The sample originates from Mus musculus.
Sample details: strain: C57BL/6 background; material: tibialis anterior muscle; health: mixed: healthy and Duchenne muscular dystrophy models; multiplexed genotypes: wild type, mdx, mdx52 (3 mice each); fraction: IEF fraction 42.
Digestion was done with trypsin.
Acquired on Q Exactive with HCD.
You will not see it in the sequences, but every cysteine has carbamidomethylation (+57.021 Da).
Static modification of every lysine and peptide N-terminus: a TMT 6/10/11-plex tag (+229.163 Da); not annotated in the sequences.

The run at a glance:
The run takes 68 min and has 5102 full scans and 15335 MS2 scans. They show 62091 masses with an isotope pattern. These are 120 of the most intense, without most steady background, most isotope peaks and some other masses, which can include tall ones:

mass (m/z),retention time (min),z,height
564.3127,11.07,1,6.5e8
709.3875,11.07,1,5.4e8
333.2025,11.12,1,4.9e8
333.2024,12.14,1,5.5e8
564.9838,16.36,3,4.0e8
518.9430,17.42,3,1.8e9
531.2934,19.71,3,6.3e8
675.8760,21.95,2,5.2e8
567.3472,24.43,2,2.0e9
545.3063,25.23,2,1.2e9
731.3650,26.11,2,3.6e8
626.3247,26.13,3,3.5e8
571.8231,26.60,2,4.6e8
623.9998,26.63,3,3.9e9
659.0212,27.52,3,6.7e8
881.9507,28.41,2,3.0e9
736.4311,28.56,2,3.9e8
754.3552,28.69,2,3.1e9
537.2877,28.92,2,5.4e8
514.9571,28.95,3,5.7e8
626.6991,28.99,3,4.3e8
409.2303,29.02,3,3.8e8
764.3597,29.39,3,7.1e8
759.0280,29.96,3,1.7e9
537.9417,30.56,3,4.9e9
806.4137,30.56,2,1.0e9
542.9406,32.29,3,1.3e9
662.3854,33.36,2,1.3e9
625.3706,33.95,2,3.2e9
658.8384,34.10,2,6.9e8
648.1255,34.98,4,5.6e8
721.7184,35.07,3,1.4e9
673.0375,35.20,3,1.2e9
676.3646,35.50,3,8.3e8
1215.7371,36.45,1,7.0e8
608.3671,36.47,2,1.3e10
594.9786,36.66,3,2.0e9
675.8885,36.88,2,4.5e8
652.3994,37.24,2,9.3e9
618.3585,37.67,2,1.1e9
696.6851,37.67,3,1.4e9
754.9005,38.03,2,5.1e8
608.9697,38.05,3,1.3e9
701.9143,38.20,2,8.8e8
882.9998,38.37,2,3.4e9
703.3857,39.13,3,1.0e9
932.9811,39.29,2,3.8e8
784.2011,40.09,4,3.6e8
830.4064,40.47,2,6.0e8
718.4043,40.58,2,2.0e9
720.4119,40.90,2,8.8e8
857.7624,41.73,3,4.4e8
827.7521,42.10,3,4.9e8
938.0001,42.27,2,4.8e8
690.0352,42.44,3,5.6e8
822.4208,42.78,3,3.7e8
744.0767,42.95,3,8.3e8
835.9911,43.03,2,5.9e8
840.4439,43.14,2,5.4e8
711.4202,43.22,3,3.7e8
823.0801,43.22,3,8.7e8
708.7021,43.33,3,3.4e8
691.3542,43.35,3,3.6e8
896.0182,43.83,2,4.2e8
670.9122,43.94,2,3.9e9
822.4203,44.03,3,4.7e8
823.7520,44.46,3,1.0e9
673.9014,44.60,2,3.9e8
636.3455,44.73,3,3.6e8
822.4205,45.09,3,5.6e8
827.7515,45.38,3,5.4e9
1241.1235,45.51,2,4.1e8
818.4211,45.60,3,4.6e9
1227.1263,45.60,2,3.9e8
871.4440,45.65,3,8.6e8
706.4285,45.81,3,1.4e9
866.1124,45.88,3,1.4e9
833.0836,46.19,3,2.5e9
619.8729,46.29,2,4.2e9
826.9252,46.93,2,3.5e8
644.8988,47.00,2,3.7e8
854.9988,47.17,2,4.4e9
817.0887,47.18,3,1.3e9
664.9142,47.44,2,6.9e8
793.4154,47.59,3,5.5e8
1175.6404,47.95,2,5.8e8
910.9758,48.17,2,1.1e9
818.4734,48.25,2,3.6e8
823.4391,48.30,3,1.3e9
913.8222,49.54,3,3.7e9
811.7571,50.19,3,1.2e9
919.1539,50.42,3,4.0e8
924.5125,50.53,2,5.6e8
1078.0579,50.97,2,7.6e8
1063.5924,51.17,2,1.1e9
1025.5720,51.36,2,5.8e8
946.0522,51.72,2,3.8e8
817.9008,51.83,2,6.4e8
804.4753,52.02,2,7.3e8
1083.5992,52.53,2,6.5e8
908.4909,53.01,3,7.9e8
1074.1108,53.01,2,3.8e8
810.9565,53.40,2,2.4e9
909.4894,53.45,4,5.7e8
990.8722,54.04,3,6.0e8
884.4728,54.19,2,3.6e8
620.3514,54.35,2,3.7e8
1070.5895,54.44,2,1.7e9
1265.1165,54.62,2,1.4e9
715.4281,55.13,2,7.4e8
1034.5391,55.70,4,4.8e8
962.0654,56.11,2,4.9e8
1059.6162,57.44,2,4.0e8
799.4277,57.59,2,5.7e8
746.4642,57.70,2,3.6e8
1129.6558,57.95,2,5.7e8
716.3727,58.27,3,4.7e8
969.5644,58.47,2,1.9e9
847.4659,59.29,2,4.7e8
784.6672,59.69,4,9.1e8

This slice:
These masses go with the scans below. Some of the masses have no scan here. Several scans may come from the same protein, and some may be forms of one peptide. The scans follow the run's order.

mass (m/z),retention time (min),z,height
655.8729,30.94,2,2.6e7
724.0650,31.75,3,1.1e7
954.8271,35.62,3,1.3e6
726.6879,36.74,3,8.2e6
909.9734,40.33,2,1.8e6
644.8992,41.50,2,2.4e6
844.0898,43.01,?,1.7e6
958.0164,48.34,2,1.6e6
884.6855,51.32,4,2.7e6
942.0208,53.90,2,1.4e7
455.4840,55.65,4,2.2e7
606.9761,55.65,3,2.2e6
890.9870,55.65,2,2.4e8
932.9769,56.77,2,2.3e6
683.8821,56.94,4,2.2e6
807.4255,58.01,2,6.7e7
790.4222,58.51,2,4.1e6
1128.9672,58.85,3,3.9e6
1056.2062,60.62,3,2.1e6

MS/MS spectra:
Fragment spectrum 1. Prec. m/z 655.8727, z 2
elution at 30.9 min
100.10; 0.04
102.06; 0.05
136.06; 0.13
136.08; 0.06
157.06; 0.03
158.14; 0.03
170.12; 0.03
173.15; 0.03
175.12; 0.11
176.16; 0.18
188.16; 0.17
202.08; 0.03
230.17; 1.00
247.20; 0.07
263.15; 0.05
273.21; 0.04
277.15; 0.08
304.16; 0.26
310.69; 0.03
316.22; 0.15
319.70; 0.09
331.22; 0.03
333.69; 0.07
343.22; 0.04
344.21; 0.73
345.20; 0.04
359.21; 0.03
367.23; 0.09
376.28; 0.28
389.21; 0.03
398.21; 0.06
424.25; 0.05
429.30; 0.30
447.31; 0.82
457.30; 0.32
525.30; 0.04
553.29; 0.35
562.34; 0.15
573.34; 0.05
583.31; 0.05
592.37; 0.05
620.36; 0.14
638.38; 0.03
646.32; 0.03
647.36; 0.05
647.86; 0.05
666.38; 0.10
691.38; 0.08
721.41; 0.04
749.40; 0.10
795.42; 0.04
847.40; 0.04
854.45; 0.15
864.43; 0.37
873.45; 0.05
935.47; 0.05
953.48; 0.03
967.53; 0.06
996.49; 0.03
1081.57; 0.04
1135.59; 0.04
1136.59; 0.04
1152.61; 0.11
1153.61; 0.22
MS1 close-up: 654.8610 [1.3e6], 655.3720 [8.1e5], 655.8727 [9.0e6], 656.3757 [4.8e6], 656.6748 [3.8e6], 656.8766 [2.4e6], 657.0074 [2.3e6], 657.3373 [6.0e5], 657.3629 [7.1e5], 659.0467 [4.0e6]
Interpreted peaks: 376.28 y1 +K, 447.31 y2 +A, 562.34 y3 +D, 691.38 y4 +E, 854.45 y5 +Y, 967.53 y6 +I, 344.21 b1 +N, 457.30 b2 +I, 620.36 b3 +Y, 749.40 b4 +E, 864.43 b5 +D, 935.47 b6 +A, 847.40 b5-NH3, 316.22 a1, 429.30 a2, 592.37 a3, 721.41 a4, 647.36 precursor-NH3++, 102.06 immonium E, 136.08 immonium Y, 230.17 whole tag, 647.86 precursor-NH3++ iso1
Possible sequences:
  NIYEDAK - confident
Probably mixed in: HGEIESNVNLQVDER (3+), giving 175.12 y1, 304.16 y2, 424.25 b2, 553.29 b3, 646.32 y5, 666.38 b4, 795.42 b5, 873.45 y7, 996.49 b7

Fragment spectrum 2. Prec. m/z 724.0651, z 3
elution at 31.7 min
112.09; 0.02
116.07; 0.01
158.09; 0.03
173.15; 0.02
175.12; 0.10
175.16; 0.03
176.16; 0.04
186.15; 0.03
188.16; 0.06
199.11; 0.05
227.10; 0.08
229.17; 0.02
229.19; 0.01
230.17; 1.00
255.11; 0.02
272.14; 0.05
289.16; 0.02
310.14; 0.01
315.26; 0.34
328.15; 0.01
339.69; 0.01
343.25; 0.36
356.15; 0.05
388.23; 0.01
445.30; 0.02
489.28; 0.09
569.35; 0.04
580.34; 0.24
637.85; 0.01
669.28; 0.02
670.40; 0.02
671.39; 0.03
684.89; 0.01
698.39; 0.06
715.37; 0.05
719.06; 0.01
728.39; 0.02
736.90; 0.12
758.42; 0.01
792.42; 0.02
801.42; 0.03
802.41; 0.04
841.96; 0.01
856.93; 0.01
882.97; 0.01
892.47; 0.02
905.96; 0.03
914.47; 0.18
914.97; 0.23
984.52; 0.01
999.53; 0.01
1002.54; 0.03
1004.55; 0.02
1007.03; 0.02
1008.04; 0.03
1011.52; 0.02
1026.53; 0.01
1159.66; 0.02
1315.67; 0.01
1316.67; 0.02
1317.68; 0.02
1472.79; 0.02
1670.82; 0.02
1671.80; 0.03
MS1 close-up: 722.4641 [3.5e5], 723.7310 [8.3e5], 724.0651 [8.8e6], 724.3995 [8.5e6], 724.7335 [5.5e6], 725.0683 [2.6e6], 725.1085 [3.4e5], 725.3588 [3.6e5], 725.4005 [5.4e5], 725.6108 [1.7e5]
Interpreted peaks: 175.12 y1 +R, 289.16 y2 +N, 388.23 y3 +V, 489.28 y4 +T, 715.37 y6 +PE, 802.41 y7 +S, 1159.66 y8 +K, 580.34 y8++, 637.85 y9++ +D, 1472.79 y11 +PT, 736.90 y11++, 801.42 y12++ +E, 914.47 y14++ +PE, 343.25 b1 +I, 569.35 b3 +PE, 698.39 b4 +E, 1011.52 b7 +PTD, 684.89 b8++ +K, 158.09 y1-NH3, 272.14 y2-NH3, 728.39 y11-NH3++, 792.42 y12-H2O++, 856.93 y13-H2O++, 905.96 y14-NH3++, 882.97 b12-H2O++, 315.26 a1, 670.40 a4, 199.11 internal PT, 227.10 internal PE, 310.14 internal EPT-H2O, 328.15 internal EPT, 356.15 internal PEE, 445.30 internal KS, 669.28 internal PEEPTD, 671.39 internal PTDK, 758.42 internal PTDKS, 112.09 immonium R-NH3, 230.17 whole tag, 914.97 y14++ iso1
Possible sequences:
  IPEEPTDKSPETVNR - confident

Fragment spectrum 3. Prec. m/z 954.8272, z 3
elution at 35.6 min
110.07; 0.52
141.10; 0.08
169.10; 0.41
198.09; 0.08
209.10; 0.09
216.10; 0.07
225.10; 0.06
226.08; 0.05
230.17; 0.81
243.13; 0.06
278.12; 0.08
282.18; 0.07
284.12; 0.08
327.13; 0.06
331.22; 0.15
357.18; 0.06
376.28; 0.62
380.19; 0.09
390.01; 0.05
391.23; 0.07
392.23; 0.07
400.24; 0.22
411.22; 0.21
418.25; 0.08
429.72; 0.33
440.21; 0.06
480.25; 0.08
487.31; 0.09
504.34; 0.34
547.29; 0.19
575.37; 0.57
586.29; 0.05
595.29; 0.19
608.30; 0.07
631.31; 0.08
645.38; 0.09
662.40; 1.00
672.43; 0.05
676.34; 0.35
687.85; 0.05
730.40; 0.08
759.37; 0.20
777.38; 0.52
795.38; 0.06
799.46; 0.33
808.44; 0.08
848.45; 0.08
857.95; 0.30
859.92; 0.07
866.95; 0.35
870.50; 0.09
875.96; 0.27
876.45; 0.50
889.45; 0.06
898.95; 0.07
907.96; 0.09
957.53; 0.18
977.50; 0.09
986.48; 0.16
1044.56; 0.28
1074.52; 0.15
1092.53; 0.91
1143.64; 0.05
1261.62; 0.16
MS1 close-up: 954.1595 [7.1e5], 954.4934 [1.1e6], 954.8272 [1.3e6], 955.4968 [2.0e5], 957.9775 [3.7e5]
Interpreted peaks: 376.28 y1 +K, 504.34 y2 +Q, 575.37 y3 +A, 662.40 y4 +S, 799.46 y5 +H, 400.24 y5++, 870.50 y6 +A, 957.53 y7 +S, 1044.56 y8 +S, 1143.64 y9 +V, 331.22 b1 +T, 418.25 b2 +S, 547.29 b3 +E, 676.34 b4 +E, 777.38 b5 +T, 876.45 b6 +V, 977.50 b7 +T, 1092.53 b8 +D, 487.31 y2-NH3, 645.38 y4-NH3, 391.23 y5-H2O++, 759.37 b5-H2O, 1074.52 b8-H2O, 141.10 internal PA-CO, 169.10 internal PA, 198.09 internal NT-H2O, 209.10 internal AH, 216.10 internal NT, 225.10 internal HS, 243.13 internal LE, 282.18 internal PAL, 284.12 internal DPA, 357.18 internal LEN, 411.22 internal PALE, 110.07 immonium H, 230.17 whole tag
Possible sequences:
  TSEETVTDPALENTVSSAHSAQK with an M+2 precursor - fairly confident

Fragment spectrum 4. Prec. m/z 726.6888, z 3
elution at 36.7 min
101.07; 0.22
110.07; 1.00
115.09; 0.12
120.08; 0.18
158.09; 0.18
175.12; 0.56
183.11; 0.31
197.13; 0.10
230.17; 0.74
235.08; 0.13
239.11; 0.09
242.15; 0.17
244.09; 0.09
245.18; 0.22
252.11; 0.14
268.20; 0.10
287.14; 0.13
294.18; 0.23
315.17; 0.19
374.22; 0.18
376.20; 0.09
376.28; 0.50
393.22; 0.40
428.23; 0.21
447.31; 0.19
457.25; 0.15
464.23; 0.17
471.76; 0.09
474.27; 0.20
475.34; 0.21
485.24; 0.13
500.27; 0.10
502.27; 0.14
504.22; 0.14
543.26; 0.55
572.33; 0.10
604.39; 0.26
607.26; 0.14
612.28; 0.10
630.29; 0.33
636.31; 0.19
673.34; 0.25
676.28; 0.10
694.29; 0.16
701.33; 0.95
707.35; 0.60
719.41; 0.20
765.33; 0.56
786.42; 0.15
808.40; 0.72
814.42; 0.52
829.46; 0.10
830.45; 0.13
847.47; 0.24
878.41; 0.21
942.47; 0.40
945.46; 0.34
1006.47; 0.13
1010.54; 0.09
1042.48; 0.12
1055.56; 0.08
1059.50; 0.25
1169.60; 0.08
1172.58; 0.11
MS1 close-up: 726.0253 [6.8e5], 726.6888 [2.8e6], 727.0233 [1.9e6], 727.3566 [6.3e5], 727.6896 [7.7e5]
Interpreted peaks: 175.12 y1 +R, 393.22 y3 +FA, 636.31 y5 +NE, 707.35 y6 +A, 808.40 y7 +T, 945.46 y8 +H, 1059.50 y9 +N, 1172.58 y10 +L, 607.26 b3 +M(+15.99)DD, 694.29 b4 +S, 765.33 b5 +A, 878.41 b6 +L, 1006.47 b7 +Q, 158.09 y1-NH3, 376.20 y3-NH3, 464.23 y8-H2O++, 1042.48 y9-NH3, 428.23 b2-CH4SO, 543.26 b3-CH4SO, 630.29 b4-CH4SO, 676.28 b4-H2O, 701.33 b5-CH4SO, 814.42 b6-CH4SO, 942.47 b7-CH4SO, 1055.56 b8-CH4SO, 1169.60 b9-CH4SO, 101.07 immonium Q, 110.07 immonium H, 120.08 immonium F, 230.17 whole tag
Possible sequences:
  M(+15.99)DDSALQLNHTANEFAR - confident

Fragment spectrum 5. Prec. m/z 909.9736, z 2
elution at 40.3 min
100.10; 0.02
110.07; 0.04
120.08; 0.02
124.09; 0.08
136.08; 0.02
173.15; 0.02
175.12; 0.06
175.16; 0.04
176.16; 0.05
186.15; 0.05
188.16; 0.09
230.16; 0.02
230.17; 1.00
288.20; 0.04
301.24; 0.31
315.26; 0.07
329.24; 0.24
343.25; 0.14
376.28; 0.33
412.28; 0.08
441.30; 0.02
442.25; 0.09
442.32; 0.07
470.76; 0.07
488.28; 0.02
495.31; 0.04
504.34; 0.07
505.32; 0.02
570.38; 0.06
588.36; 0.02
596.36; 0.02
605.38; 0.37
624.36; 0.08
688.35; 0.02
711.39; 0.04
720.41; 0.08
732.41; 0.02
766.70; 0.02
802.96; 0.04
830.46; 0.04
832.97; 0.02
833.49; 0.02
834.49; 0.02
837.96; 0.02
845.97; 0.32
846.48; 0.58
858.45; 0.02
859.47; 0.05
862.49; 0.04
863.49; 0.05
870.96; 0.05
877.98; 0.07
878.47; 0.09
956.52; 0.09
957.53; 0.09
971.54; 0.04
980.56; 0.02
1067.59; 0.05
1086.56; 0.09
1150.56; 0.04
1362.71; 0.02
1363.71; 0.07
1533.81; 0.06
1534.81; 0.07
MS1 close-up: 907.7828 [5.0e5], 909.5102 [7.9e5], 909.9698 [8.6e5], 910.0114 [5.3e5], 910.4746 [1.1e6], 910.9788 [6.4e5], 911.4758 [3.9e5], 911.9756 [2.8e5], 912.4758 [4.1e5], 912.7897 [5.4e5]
Interpreted peaks: 376.28 y1 +K, 504.34 y2 +Q, 605.38 y3 +T, 720.41 y4 +D, 833.49 y5 +I, 980.56 y6 +F, 1067.59 y7 +S, 329.24 b1 +V, 588.36 y3-NH3, 412.28 b2-CH4SO, 688.35 b4-CH4SO, 1150.56 b8-CH4SO, 301.24 a1, 877.98 precursor-CH4SO++, 120.08 immonium F, 230.17 whole tag, 878.47 precursor-CH4SO++ iso1
Possible sequences:
  VM(+15.99)M(+15.99)ESFIDTQK - confident

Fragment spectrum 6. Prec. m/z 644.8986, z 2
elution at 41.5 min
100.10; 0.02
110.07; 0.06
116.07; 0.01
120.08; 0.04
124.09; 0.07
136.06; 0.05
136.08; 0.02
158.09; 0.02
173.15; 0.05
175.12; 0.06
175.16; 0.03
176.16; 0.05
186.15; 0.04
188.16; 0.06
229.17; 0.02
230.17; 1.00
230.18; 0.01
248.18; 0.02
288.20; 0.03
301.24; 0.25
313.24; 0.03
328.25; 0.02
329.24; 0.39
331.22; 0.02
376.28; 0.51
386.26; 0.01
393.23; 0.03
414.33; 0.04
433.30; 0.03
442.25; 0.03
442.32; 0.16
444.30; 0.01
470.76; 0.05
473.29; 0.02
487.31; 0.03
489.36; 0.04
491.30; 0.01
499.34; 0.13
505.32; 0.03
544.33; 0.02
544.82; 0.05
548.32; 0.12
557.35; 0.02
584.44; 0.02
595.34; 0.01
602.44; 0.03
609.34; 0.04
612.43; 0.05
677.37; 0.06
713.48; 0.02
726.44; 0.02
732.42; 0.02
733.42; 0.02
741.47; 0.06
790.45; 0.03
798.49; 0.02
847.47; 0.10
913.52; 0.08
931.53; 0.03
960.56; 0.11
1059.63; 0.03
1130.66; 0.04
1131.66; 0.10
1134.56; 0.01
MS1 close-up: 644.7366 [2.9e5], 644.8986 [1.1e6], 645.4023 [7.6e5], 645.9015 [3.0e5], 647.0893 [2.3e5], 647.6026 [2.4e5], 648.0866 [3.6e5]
Interpreted peaks: 376.28 y1 +K, 491.30 y2 +D, 548.32 y3 +G, 677.37 y4 +E, 790.45 y5 +L, 847.47 y6 +G, 960.56 y7 +I, 329.24 b1 +V, 442.32 b2 +I, 499.34 b3 +G, 612.43 b4 +L, 741.47 b5 +E, 798.49 b6 +G, 913.52 b7 +D, 473.29 y2-H2O, 301.24 a1, 414.33 a2, 584.44 a4, 713.48 a5, 230.17 whole tag
Possible sequences:
  VIGLEGDK - confident

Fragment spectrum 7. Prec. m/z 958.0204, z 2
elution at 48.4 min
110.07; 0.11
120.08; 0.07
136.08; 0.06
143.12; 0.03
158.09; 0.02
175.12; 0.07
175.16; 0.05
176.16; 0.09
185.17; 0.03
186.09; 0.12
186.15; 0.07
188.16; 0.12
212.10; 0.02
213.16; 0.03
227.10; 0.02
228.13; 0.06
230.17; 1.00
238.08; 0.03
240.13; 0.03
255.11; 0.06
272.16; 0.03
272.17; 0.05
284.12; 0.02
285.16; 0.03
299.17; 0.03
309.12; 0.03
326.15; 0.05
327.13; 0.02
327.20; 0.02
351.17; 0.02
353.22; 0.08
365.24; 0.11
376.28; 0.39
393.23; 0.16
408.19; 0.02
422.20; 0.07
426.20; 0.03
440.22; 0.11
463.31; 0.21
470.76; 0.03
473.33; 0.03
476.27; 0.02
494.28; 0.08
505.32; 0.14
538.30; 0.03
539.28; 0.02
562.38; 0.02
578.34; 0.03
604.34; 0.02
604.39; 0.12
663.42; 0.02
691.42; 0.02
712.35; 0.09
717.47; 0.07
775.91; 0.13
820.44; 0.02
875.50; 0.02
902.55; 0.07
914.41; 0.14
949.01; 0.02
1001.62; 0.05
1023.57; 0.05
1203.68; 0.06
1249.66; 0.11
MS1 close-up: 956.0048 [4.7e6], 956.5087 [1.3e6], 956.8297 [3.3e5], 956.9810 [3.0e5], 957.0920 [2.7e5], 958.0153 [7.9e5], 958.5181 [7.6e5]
Interpreted peaks: 376.28 y1 +K, 505.32 y2 +E, 604.39 y3 +V, 717.47 y4 +L, 902.55 y6 +GQ, 1001.62 y7 +V, 1203.68 y9 +SD, 393.23 b1 +Y, 494.28 b2 +T, 712.35 b3 +W(+31.99), 914.41 b5 +SD, 476.27 b2-H2O, 365.24 a1, 949.01 precursor-H2O++, 285.16 internal VGQ, 299.17 internal GQL, 136.08 immonium Y, 230.17 whole tag
Possible sequences:
  YTW(+31.99)SDVGQLVEK - fairly confident

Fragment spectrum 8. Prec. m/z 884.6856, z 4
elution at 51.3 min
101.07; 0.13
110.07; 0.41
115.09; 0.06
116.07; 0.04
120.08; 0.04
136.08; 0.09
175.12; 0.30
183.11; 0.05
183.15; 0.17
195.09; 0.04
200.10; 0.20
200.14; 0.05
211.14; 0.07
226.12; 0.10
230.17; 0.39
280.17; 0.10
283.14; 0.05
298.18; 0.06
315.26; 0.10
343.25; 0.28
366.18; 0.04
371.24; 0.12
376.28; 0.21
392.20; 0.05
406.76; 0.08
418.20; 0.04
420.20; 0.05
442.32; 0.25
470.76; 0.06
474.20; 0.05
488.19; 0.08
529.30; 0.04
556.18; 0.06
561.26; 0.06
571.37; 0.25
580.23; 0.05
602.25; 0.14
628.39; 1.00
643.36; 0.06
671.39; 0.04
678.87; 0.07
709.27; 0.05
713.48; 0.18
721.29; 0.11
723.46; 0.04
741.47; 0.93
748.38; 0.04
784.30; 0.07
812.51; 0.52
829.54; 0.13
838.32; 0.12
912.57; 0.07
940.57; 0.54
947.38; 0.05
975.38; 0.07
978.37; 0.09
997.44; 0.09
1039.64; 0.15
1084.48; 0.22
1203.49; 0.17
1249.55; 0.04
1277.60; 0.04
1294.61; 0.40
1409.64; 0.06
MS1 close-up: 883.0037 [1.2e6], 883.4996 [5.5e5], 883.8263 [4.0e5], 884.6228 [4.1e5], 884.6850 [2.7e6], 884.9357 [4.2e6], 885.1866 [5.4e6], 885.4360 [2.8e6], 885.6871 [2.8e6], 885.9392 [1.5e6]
Interpreted peaks: 175.12 y1 +R, 418.20 y3 +QD, 561.26 y4 +E(+14.02), 721.29 y5 +C, 997.44 y7 +IY, 1084.48 y8 +S, 1294.61 y10 +PL, 1409.64 y11 +D, 343.25 b1 +L, 442.32 b2 +V, 571.37 b3 +E, 628.39 b4 +G, 741.47 b5 +L, 812.51 b6 +A, 940.57 b7 +Q, 1039.64 b8 +V, 723.46 b5-H2O, 315.26 a1, 713.48 a5, 912.57 a7, 183.15 internal PL-CO, 195.09 internal GH, 200.10 internal AQ, 211.14 internal PL, 226.12 internal PQ, 280.17 internal PLS-H2O, 283.14 internal PQG, 298.18 internal PLS, 366.18 internal HLD, 420.20 internal PQGH, 556.18 internal HCEE, 580.23 internal PQGHC, 709.27 internal PQGHCE, 101.07 immonium Q, 110.07 immonium H, 136.08 immonium Y, 230.17 whole tag
Possible sequences:
  LVEGLAQVPQGHCEEHLDPLSIYCE(+14.02)QDR - leaning
  LVEGLAQVPQGHCEEHLDPLSIYCEQD(+14.02)R - doubtful
The fragments leave the site open.

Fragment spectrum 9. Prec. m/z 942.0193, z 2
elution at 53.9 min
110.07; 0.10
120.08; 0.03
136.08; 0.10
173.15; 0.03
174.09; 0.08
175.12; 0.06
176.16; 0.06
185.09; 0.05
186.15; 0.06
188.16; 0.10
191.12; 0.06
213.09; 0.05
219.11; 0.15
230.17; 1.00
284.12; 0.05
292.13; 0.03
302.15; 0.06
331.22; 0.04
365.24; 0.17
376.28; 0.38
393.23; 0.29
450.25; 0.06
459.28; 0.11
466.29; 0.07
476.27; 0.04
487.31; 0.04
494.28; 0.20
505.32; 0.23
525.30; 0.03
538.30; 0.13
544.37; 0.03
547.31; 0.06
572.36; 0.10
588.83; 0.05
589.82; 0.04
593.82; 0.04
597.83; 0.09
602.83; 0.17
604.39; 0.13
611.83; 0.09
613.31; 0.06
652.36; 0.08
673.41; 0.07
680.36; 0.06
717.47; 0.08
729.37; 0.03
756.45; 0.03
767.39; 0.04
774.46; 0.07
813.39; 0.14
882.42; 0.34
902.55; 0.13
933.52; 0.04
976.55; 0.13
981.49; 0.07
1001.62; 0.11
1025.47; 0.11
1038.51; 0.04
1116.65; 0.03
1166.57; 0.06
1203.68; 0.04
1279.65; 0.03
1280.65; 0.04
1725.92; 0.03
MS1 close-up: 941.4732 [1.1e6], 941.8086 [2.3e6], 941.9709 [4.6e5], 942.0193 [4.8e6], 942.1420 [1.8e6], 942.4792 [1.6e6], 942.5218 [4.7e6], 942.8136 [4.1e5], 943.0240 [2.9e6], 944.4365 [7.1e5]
Relative to scan 7, this peptide measures about 32.00 Da lighter. Shared peaks include that scan's b2, y1, y2, y3, y4, y6, y7 and y9. Moved by the same mass: that scan's b3 to 680.36, b5 to 882.42.
Interpreted peaks: 376.28 y1 +K, 505.32 y2 +E, 604.39 y3 +V, 717.47 y4 +L, 902.55 y6 +GQ, 1001.62 y7 +V, 1116.65 y8 +D, 1203.68 y9 +S, 393.23 b1 +Y, 494.28 b2 +T, 680.36 b3 +W, 767.39 b4 +S, 882.42 b5 +D, 981.49 b6 +V, 1038.51 b7 +G, 1166.57 b8 +Q, 1279.65 b9 +L, 487.31 y2-H2O, 476.27 b2-H2O, 365.24 a1, 466.29 a2, 652.36 a3, 136.08 immonium Y, 230.17 whole tag, 1280.65 b9 iso1
Possible sequences:
  YTWSDVGQLVEK - confident

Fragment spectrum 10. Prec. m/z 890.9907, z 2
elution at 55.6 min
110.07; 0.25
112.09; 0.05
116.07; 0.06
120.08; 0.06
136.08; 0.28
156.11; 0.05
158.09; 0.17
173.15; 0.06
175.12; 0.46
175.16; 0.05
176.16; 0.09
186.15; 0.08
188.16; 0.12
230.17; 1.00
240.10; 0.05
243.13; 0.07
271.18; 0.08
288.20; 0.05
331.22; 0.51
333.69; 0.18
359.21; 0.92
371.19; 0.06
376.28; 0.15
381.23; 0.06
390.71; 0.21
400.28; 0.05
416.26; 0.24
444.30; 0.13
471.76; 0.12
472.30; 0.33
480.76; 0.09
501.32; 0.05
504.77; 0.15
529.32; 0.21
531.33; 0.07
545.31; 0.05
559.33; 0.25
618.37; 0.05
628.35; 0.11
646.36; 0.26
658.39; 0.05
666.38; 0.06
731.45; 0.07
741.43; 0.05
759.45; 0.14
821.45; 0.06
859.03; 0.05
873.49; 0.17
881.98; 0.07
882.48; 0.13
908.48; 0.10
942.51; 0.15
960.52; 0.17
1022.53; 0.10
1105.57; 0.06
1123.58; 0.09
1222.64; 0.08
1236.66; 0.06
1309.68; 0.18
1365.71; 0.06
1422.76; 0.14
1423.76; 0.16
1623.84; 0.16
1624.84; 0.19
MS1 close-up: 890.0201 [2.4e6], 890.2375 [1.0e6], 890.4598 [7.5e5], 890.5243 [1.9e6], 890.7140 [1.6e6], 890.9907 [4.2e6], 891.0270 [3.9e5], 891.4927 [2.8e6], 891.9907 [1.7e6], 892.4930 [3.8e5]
Interpreted peaks: 175.12 y1 +R, 288.20 y2 +L, 416.26 y3 +Q, 545.31 y4 +E, 658.39 y5 +L, 821.45 y6 +Y, 908.48 y7 +S, 1022.53 y8 +N, 1222.64 y10 +SL, 1309.68 y11 +S, 1422.76 y12 +L, 359.21 b1 +E, 472.30 b2 +L, 559.33 b3 +S, 646.36 b4 +S, 759.45 b5 +L, 873.49 b6 +N, 960.52 b7 +S, 1123.58 b8 +Y, 1236.66 b9 +L, 1365.71 b10 +E, 158.09 y1-NH3, 271.18 y2-NH3, 628.35 b4-H2O, 741.43 b5-H2O, 942.51 b7-H2O, 1105.57 b8-H2O, 331.22 a1, 444.30 a2, 531.33 a3, 618.37 a4, 731.45 a5, 881.98 precursor-H2O++, 882.48 precursor-NH3++, 243.13 internal LE, 371.19 internal LEQ, 112.09 immonium R-NH3, 136.08 immonium Y, 230.17 whole tag, 1423.76 y12 iso1
Possible sequences:
  ELSSLNSYLEQLR - confident

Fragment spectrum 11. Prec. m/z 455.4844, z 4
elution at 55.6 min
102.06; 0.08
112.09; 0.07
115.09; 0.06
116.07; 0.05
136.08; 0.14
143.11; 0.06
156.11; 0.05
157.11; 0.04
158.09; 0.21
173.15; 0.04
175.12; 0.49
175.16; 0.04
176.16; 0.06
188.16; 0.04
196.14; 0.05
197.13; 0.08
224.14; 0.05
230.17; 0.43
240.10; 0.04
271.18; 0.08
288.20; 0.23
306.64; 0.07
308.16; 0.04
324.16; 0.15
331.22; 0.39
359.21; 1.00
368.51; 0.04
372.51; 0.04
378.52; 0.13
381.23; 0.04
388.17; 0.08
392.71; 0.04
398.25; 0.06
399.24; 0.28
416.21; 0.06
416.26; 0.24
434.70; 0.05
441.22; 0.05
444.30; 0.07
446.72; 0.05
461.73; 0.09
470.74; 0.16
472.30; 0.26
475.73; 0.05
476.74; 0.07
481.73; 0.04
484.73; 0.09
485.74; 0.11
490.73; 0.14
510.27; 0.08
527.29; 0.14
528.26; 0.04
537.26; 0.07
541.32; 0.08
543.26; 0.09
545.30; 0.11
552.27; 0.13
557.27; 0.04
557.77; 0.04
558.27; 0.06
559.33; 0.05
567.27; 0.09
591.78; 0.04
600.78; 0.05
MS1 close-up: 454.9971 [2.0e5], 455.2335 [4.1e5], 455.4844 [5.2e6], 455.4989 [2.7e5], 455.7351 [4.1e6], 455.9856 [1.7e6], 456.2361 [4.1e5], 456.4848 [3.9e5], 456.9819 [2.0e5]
Against scan 10, the neutral mass is about 37.94 Da heavier. The peaks in common include that scan's b1, b2, b3, y1, y2 and y3.
Interpreted peaks: 175.12 y1 +R, 288.20 y2 +L, 416.26 y3 +Q, 359.21 b1 +E, 472.30 b2 +L, 559.33 b3 +S, 157.11 y1-H2O, 158.09 y1-NH3, 271.18 y2-NH3, 398.25 y3-H2O, 399.24 y3-NH3, 541.32 b3-H2O, 331.22 a1, 444.30 a2, 102.06 immonium E, 112.09 immonium R-NH3, 136.08 immonium Y, 230.17 whole tag
Possible sequences:
  ELSSLNSYLEQLR and a potassium ion in place of a proton (+37.956 Da), position not fixed by the fragments - fairly confident

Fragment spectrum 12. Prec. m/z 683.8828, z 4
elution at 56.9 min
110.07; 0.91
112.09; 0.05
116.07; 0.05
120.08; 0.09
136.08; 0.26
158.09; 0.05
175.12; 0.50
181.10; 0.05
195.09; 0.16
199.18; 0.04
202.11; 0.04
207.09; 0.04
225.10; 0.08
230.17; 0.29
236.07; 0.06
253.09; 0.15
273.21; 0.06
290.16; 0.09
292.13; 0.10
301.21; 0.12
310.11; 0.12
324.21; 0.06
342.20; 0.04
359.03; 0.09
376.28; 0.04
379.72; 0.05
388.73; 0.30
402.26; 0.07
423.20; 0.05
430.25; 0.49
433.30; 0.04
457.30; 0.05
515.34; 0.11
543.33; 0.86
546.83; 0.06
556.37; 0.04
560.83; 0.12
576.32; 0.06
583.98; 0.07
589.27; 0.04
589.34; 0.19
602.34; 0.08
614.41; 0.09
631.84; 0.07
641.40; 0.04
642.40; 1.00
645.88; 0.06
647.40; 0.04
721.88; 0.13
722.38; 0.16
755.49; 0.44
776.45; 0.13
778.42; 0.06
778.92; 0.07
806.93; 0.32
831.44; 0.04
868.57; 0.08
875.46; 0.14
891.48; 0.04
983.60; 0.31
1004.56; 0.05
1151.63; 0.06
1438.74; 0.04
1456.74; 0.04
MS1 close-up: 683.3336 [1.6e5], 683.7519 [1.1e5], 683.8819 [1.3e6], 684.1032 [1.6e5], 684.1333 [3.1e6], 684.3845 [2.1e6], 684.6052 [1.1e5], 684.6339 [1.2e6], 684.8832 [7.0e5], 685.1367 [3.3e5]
Interpreted peaks: 175.12 y1 +R, 647.40 y3 +KD, 324.21 y3++, 776.45 y4 +E, 388.73 y4++, 891.48 y5 +D, 1004.56 y6 +L, 1151.63 y7 +F, 576.32 y7++, 721.88 y9++ +YQ, 778.42 y10++ +L, 806.93 y11++ +G, 875.46 y12++ +H, 583.98 y12+++, 301.21 b1 +A, 430.25 b2 +E, 543.33 b3 +L, 642.40 b4 +V, 755.49 b5 +L, 868.57 b6 +L, 983.60 b7 +D, 560.83 b8++ +H, 589.34 b9++ +G, 645.88 b10++ +L, 158.09 y1-NH3, 379.72 y4-H2O++, 631.84 y8-NH3++, 273.21 a1, 402.26 a2, 515.34 a3, 614.41 a4, 195.09 internal HG, 225.10 internal DH-CO, 253.09 internal DH, 292.13 internal YQ, 310.11 internal DHG, 342.20 internal ELV, 423.20 internal LDHG, 602.34 internal DEK, 110.07 immonium H, 112.09 immonium R-NH3, 120.08 immonium F, 136.08 immonium Y, 230.17 whole tag, 722.38 y9++ iso1, 778.92 y10++ iso1
Possible sequences:
  AELVLLDHGLYQFLDEKDR - confident

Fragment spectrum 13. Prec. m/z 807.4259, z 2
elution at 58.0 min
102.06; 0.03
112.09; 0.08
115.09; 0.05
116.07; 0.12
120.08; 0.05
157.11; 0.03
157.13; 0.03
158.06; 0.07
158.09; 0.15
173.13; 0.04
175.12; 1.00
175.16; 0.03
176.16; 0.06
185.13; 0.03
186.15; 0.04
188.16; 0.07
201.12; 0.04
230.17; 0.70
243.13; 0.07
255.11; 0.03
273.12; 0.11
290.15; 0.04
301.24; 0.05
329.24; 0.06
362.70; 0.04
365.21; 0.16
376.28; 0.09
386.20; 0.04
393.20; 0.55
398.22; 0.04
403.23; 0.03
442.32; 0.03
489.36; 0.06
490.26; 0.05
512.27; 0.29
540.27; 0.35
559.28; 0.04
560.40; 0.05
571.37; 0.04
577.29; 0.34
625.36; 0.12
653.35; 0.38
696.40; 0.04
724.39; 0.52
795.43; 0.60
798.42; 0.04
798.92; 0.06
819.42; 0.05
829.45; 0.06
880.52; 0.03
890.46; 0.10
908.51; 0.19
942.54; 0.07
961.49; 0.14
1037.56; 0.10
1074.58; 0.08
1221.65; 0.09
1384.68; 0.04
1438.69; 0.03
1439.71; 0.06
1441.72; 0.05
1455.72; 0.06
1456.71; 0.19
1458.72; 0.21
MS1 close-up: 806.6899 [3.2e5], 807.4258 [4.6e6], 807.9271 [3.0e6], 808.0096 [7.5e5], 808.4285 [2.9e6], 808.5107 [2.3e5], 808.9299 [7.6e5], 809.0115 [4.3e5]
Interpreted peaks: 175.12 y1 +R, 290.15 y2 +D, 403.23 y3 +L, 490.26 y4 +S, 577.29 y5 +S, 819.42 y7 +LE, 890.46 y8 +A, 961.49 y9 +A, 1074.58 y10 +L, 1221.65 y11 +F, 393.20 b1 +M(+31.99), 540.27 b2 +F, 653.35 b3 +L, 724.39 b4 +A, 795.43 b5 +A, 908.51 b6 +L, 1037.56 b7 +E, 157.11 y1-H2O, 158.09 y1-NH3, 273.12 y2-NH3, 386.20 y3-NH3, 559.28 y5-H2O, 365.21 a1, 512.27 a2, 625.36 a3, 696.40 a4, 880.52 a6, 798.42 precursor-H2O++, 157.13 internal LA-CO, 173.13 internal SL-CO, 185.13 internal LA, 201.12 internal SL, 243.13 internal LE, 102.06 immonium E, 112.09 immonium R-NH3, 120.08 immonium F, 230.17 whole tag, 798.92 precursor-H2O++ iso1
Possible sequences:
  M(+31.99)FLAALESSLDR - fairly confident

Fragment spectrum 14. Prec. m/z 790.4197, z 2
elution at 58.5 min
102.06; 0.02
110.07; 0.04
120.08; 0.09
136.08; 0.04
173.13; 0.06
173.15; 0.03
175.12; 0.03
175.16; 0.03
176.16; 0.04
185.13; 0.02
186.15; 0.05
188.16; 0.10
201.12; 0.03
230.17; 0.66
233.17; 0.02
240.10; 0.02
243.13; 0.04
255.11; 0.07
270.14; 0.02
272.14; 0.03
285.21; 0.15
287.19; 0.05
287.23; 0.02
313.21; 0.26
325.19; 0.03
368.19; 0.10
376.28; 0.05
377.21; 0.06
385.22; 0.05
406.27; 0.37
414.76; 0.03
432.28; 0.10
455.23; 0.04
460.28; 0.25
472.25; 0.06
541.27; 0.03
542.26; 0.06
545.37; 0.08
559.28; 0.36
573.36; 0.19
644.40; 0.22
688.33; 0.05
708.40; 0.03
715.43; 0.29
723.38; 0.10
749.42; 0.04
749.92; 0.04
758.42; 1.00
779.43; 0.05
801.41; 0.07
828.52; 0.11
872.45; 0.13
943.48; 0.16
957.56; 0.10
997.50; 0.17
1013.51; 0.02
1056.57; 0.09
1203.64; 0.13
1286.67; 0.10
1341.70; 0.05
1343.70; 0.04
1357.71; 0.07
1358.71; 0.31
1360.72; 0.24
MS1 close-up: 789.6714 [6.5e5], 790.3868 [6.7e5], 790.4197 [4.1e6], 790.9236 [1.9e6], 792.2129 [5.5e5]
Interpreted peaks: 175.12 y1 +R, 272.14 y2 +D(-18.01), 385.22 y3 +L, 472.25 y4 +S, 559.28 y5 +S, 688.33 y6 +E, 801.41 y7 +L, 872.45 y8 +A, 943.48 y9 +A, 1056.57 y10 +L, 1203.64 y11 +F, 377.21 b1 +M(+15.99), 708.40 b4 +FLA, 779.43 b5 +A, 255.11 y2-NH3, 368.19 y3-NH3, 455.23 y4-NH3, 541.27 y5-H2O, 542.26 y5-NH3, 460.28 b2-CH4SO, 573.36 b3-CH4SO, 644.40 b4-CH4SO, 715.43 b5-CH4SO, 828.52 b6-CH4SO, 957.56 b7-CH4SO, 758.42 precursor-CH4SO++, 102.06 immonium E, 120.08 immonium F, 230.17 whole tag
Possible sequences:
  M(+15.99)FLAALESSLD(-18.01)R - fairly confident

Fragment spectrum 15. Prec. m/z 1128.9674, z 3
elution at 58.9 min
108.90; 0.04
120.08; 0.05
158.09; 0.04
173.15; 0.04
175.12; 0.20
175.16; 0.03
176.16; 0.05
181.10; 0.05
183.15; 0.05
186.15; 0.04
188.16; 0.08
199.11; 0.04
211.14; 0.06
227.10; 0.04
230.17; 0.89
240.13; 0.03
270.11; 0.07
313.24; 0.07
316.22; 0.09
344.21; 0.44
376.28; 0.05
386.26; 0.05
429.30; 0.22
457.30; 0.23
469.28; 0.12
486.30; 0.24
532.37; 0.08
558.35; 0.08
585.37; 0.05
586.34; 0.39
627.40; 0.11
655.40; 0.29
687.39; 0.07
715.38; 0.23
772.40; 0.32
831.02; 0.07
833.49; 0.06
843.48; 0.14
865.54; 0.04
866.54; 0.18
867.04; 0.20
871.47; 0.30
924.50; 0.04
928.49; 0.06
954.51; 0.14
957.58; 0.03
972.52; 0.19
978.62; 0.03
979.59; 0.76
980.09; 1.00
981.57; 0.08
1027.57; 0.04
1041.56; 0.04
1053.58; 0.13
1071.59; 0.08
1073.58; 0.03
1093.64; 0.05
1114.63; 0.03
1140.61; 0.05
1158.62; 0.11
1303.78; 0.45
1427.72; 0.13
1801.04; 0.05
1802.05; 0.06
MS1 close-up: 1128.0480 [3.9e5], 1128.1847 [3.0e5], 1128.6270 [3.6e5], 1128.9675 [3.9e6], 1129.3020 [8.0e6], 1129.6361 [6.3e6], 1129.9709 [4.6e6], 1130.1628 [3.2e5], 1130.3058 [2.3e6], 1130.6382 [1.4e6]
Interpreted peaks: 175.12 y1 +R, 486.30 y4 +PTL, 585.37 y5 +V, 833.49 y7 +TF, 1093.64 y9 +IF, 1303.78 y11 +PL, 831.02 y12++ +K, 866.54 y13++ +A, 979.59 y15++ +PE, 344.21 b1 +N, 457.30 b2 +L, 586.34 b3 +E, 715.38 b4 +E, 772.40 b5 +G, 871.47 b6 +V, 972.52 b7 +T, 1071.59 b8 +V, 1158.62 b9 +S, 1427.72 b12 +PGD, 1041.56 b16++, 158.09 y1-NH3, 469.28 y4-NH3, 954.51 b7-H2O, 1053.58 b8-H2O, 1140.61 b9-H2O, 316.22 a1, 429.30 a2, 558.35 a3, 687.39 a4, 843.48 a6, 181.10 internal PT-H2O, 183.15 internal PL-CO, 199.11 internal PT, 211.14 internal PL, 227.10 internal PE, 270.11 internal PGD, 655.40 internal PEAK, 865.54 internal PEAKPL, 120.08 immonium F, 230.17 whole tag, 867.04 y13++ iso1, 980.09 y15++ iso1
Possible sequences:
  NLEEGVTVSPGDPEAKPLIFTFVPTLR - confident

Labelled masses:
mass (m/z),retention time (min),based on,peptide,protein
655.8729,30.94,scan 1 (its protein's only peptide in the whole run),NIYEDAK,Ngp (rests on one peptide)
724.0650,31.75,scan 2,IPEEPTDKSPETVNR,Mlip (or a close relative)
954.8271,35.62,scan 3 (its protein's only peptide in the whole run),TSEETVTDPALENTVSSAHSAQK with an M+2 precursor,Bod1l (rests on one peptide)
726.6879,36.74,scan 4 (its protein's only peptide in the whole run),M(+15.99)DDSALQLNHTANEFAR,Snx18 (rests on one peptide)
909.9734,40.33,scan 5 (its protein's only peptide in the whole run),VM(+15.99)M(+15.99)ESFIDTQK,Mcm2 (rests on one peptide)
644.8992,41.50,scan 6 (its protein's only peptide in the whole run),VIGLEGDK,Immp1l (rests on one peptide)
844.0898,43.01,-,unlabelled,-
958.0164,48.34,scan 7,YTW(+31.99)SDVGQLVEK,Agl
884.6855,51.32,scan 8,LVEGLAQVPQGHCEEHLDPLSIYCE(+14.02)QDR (site uncertain),Trim72
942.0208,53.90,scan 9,YTWSDVGQLVEK,Agl
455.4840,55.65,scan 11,"ELSSLNSYLEQLR plus a potassium ion in place of a proton (+37.956 Da), site not determined",Trim72
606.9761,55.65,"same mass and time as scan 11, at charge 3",ELSSLNSYLEQLR with a potassium ion in place of a proton (+37.956 Da); the site is not settled,Trim72
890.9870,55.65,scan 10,ELSSLNSYLEQLR,Trim72
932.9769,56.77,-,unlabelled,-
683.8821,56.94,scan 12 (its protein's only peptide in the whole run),AELVLLDHGLYQFLDEKDR,Adck5 (rests on one peptide)
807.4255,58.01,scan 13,M(+31.99)FLAALESSLDR,Trim72
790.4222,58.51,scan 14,M(+15.99)FLAALESSLD(-18.01)R,Trim72
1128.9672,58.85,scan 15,NLEEGVTVSPGDPEAKPLIFTFVPTLR,Mlip
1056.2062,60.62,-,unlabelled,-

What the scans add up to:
- Scans 2 and 15: 2 peptides of Isoform 4 of Muscular LMNA-interacting protein (Mlip, Q5FW52-4). These scans cover residues 17-43 and 61-75 of its 279 residues. 1 of the peptides could also come from a close relative.
- Scans 8, 10, 11, 13 and 14: 3 peptides of Tripartite motif-containing protein 72 (Trim72, Q1XH17). These scans cover residues 74-101, 181-192 and 208-220 of its 477 residues.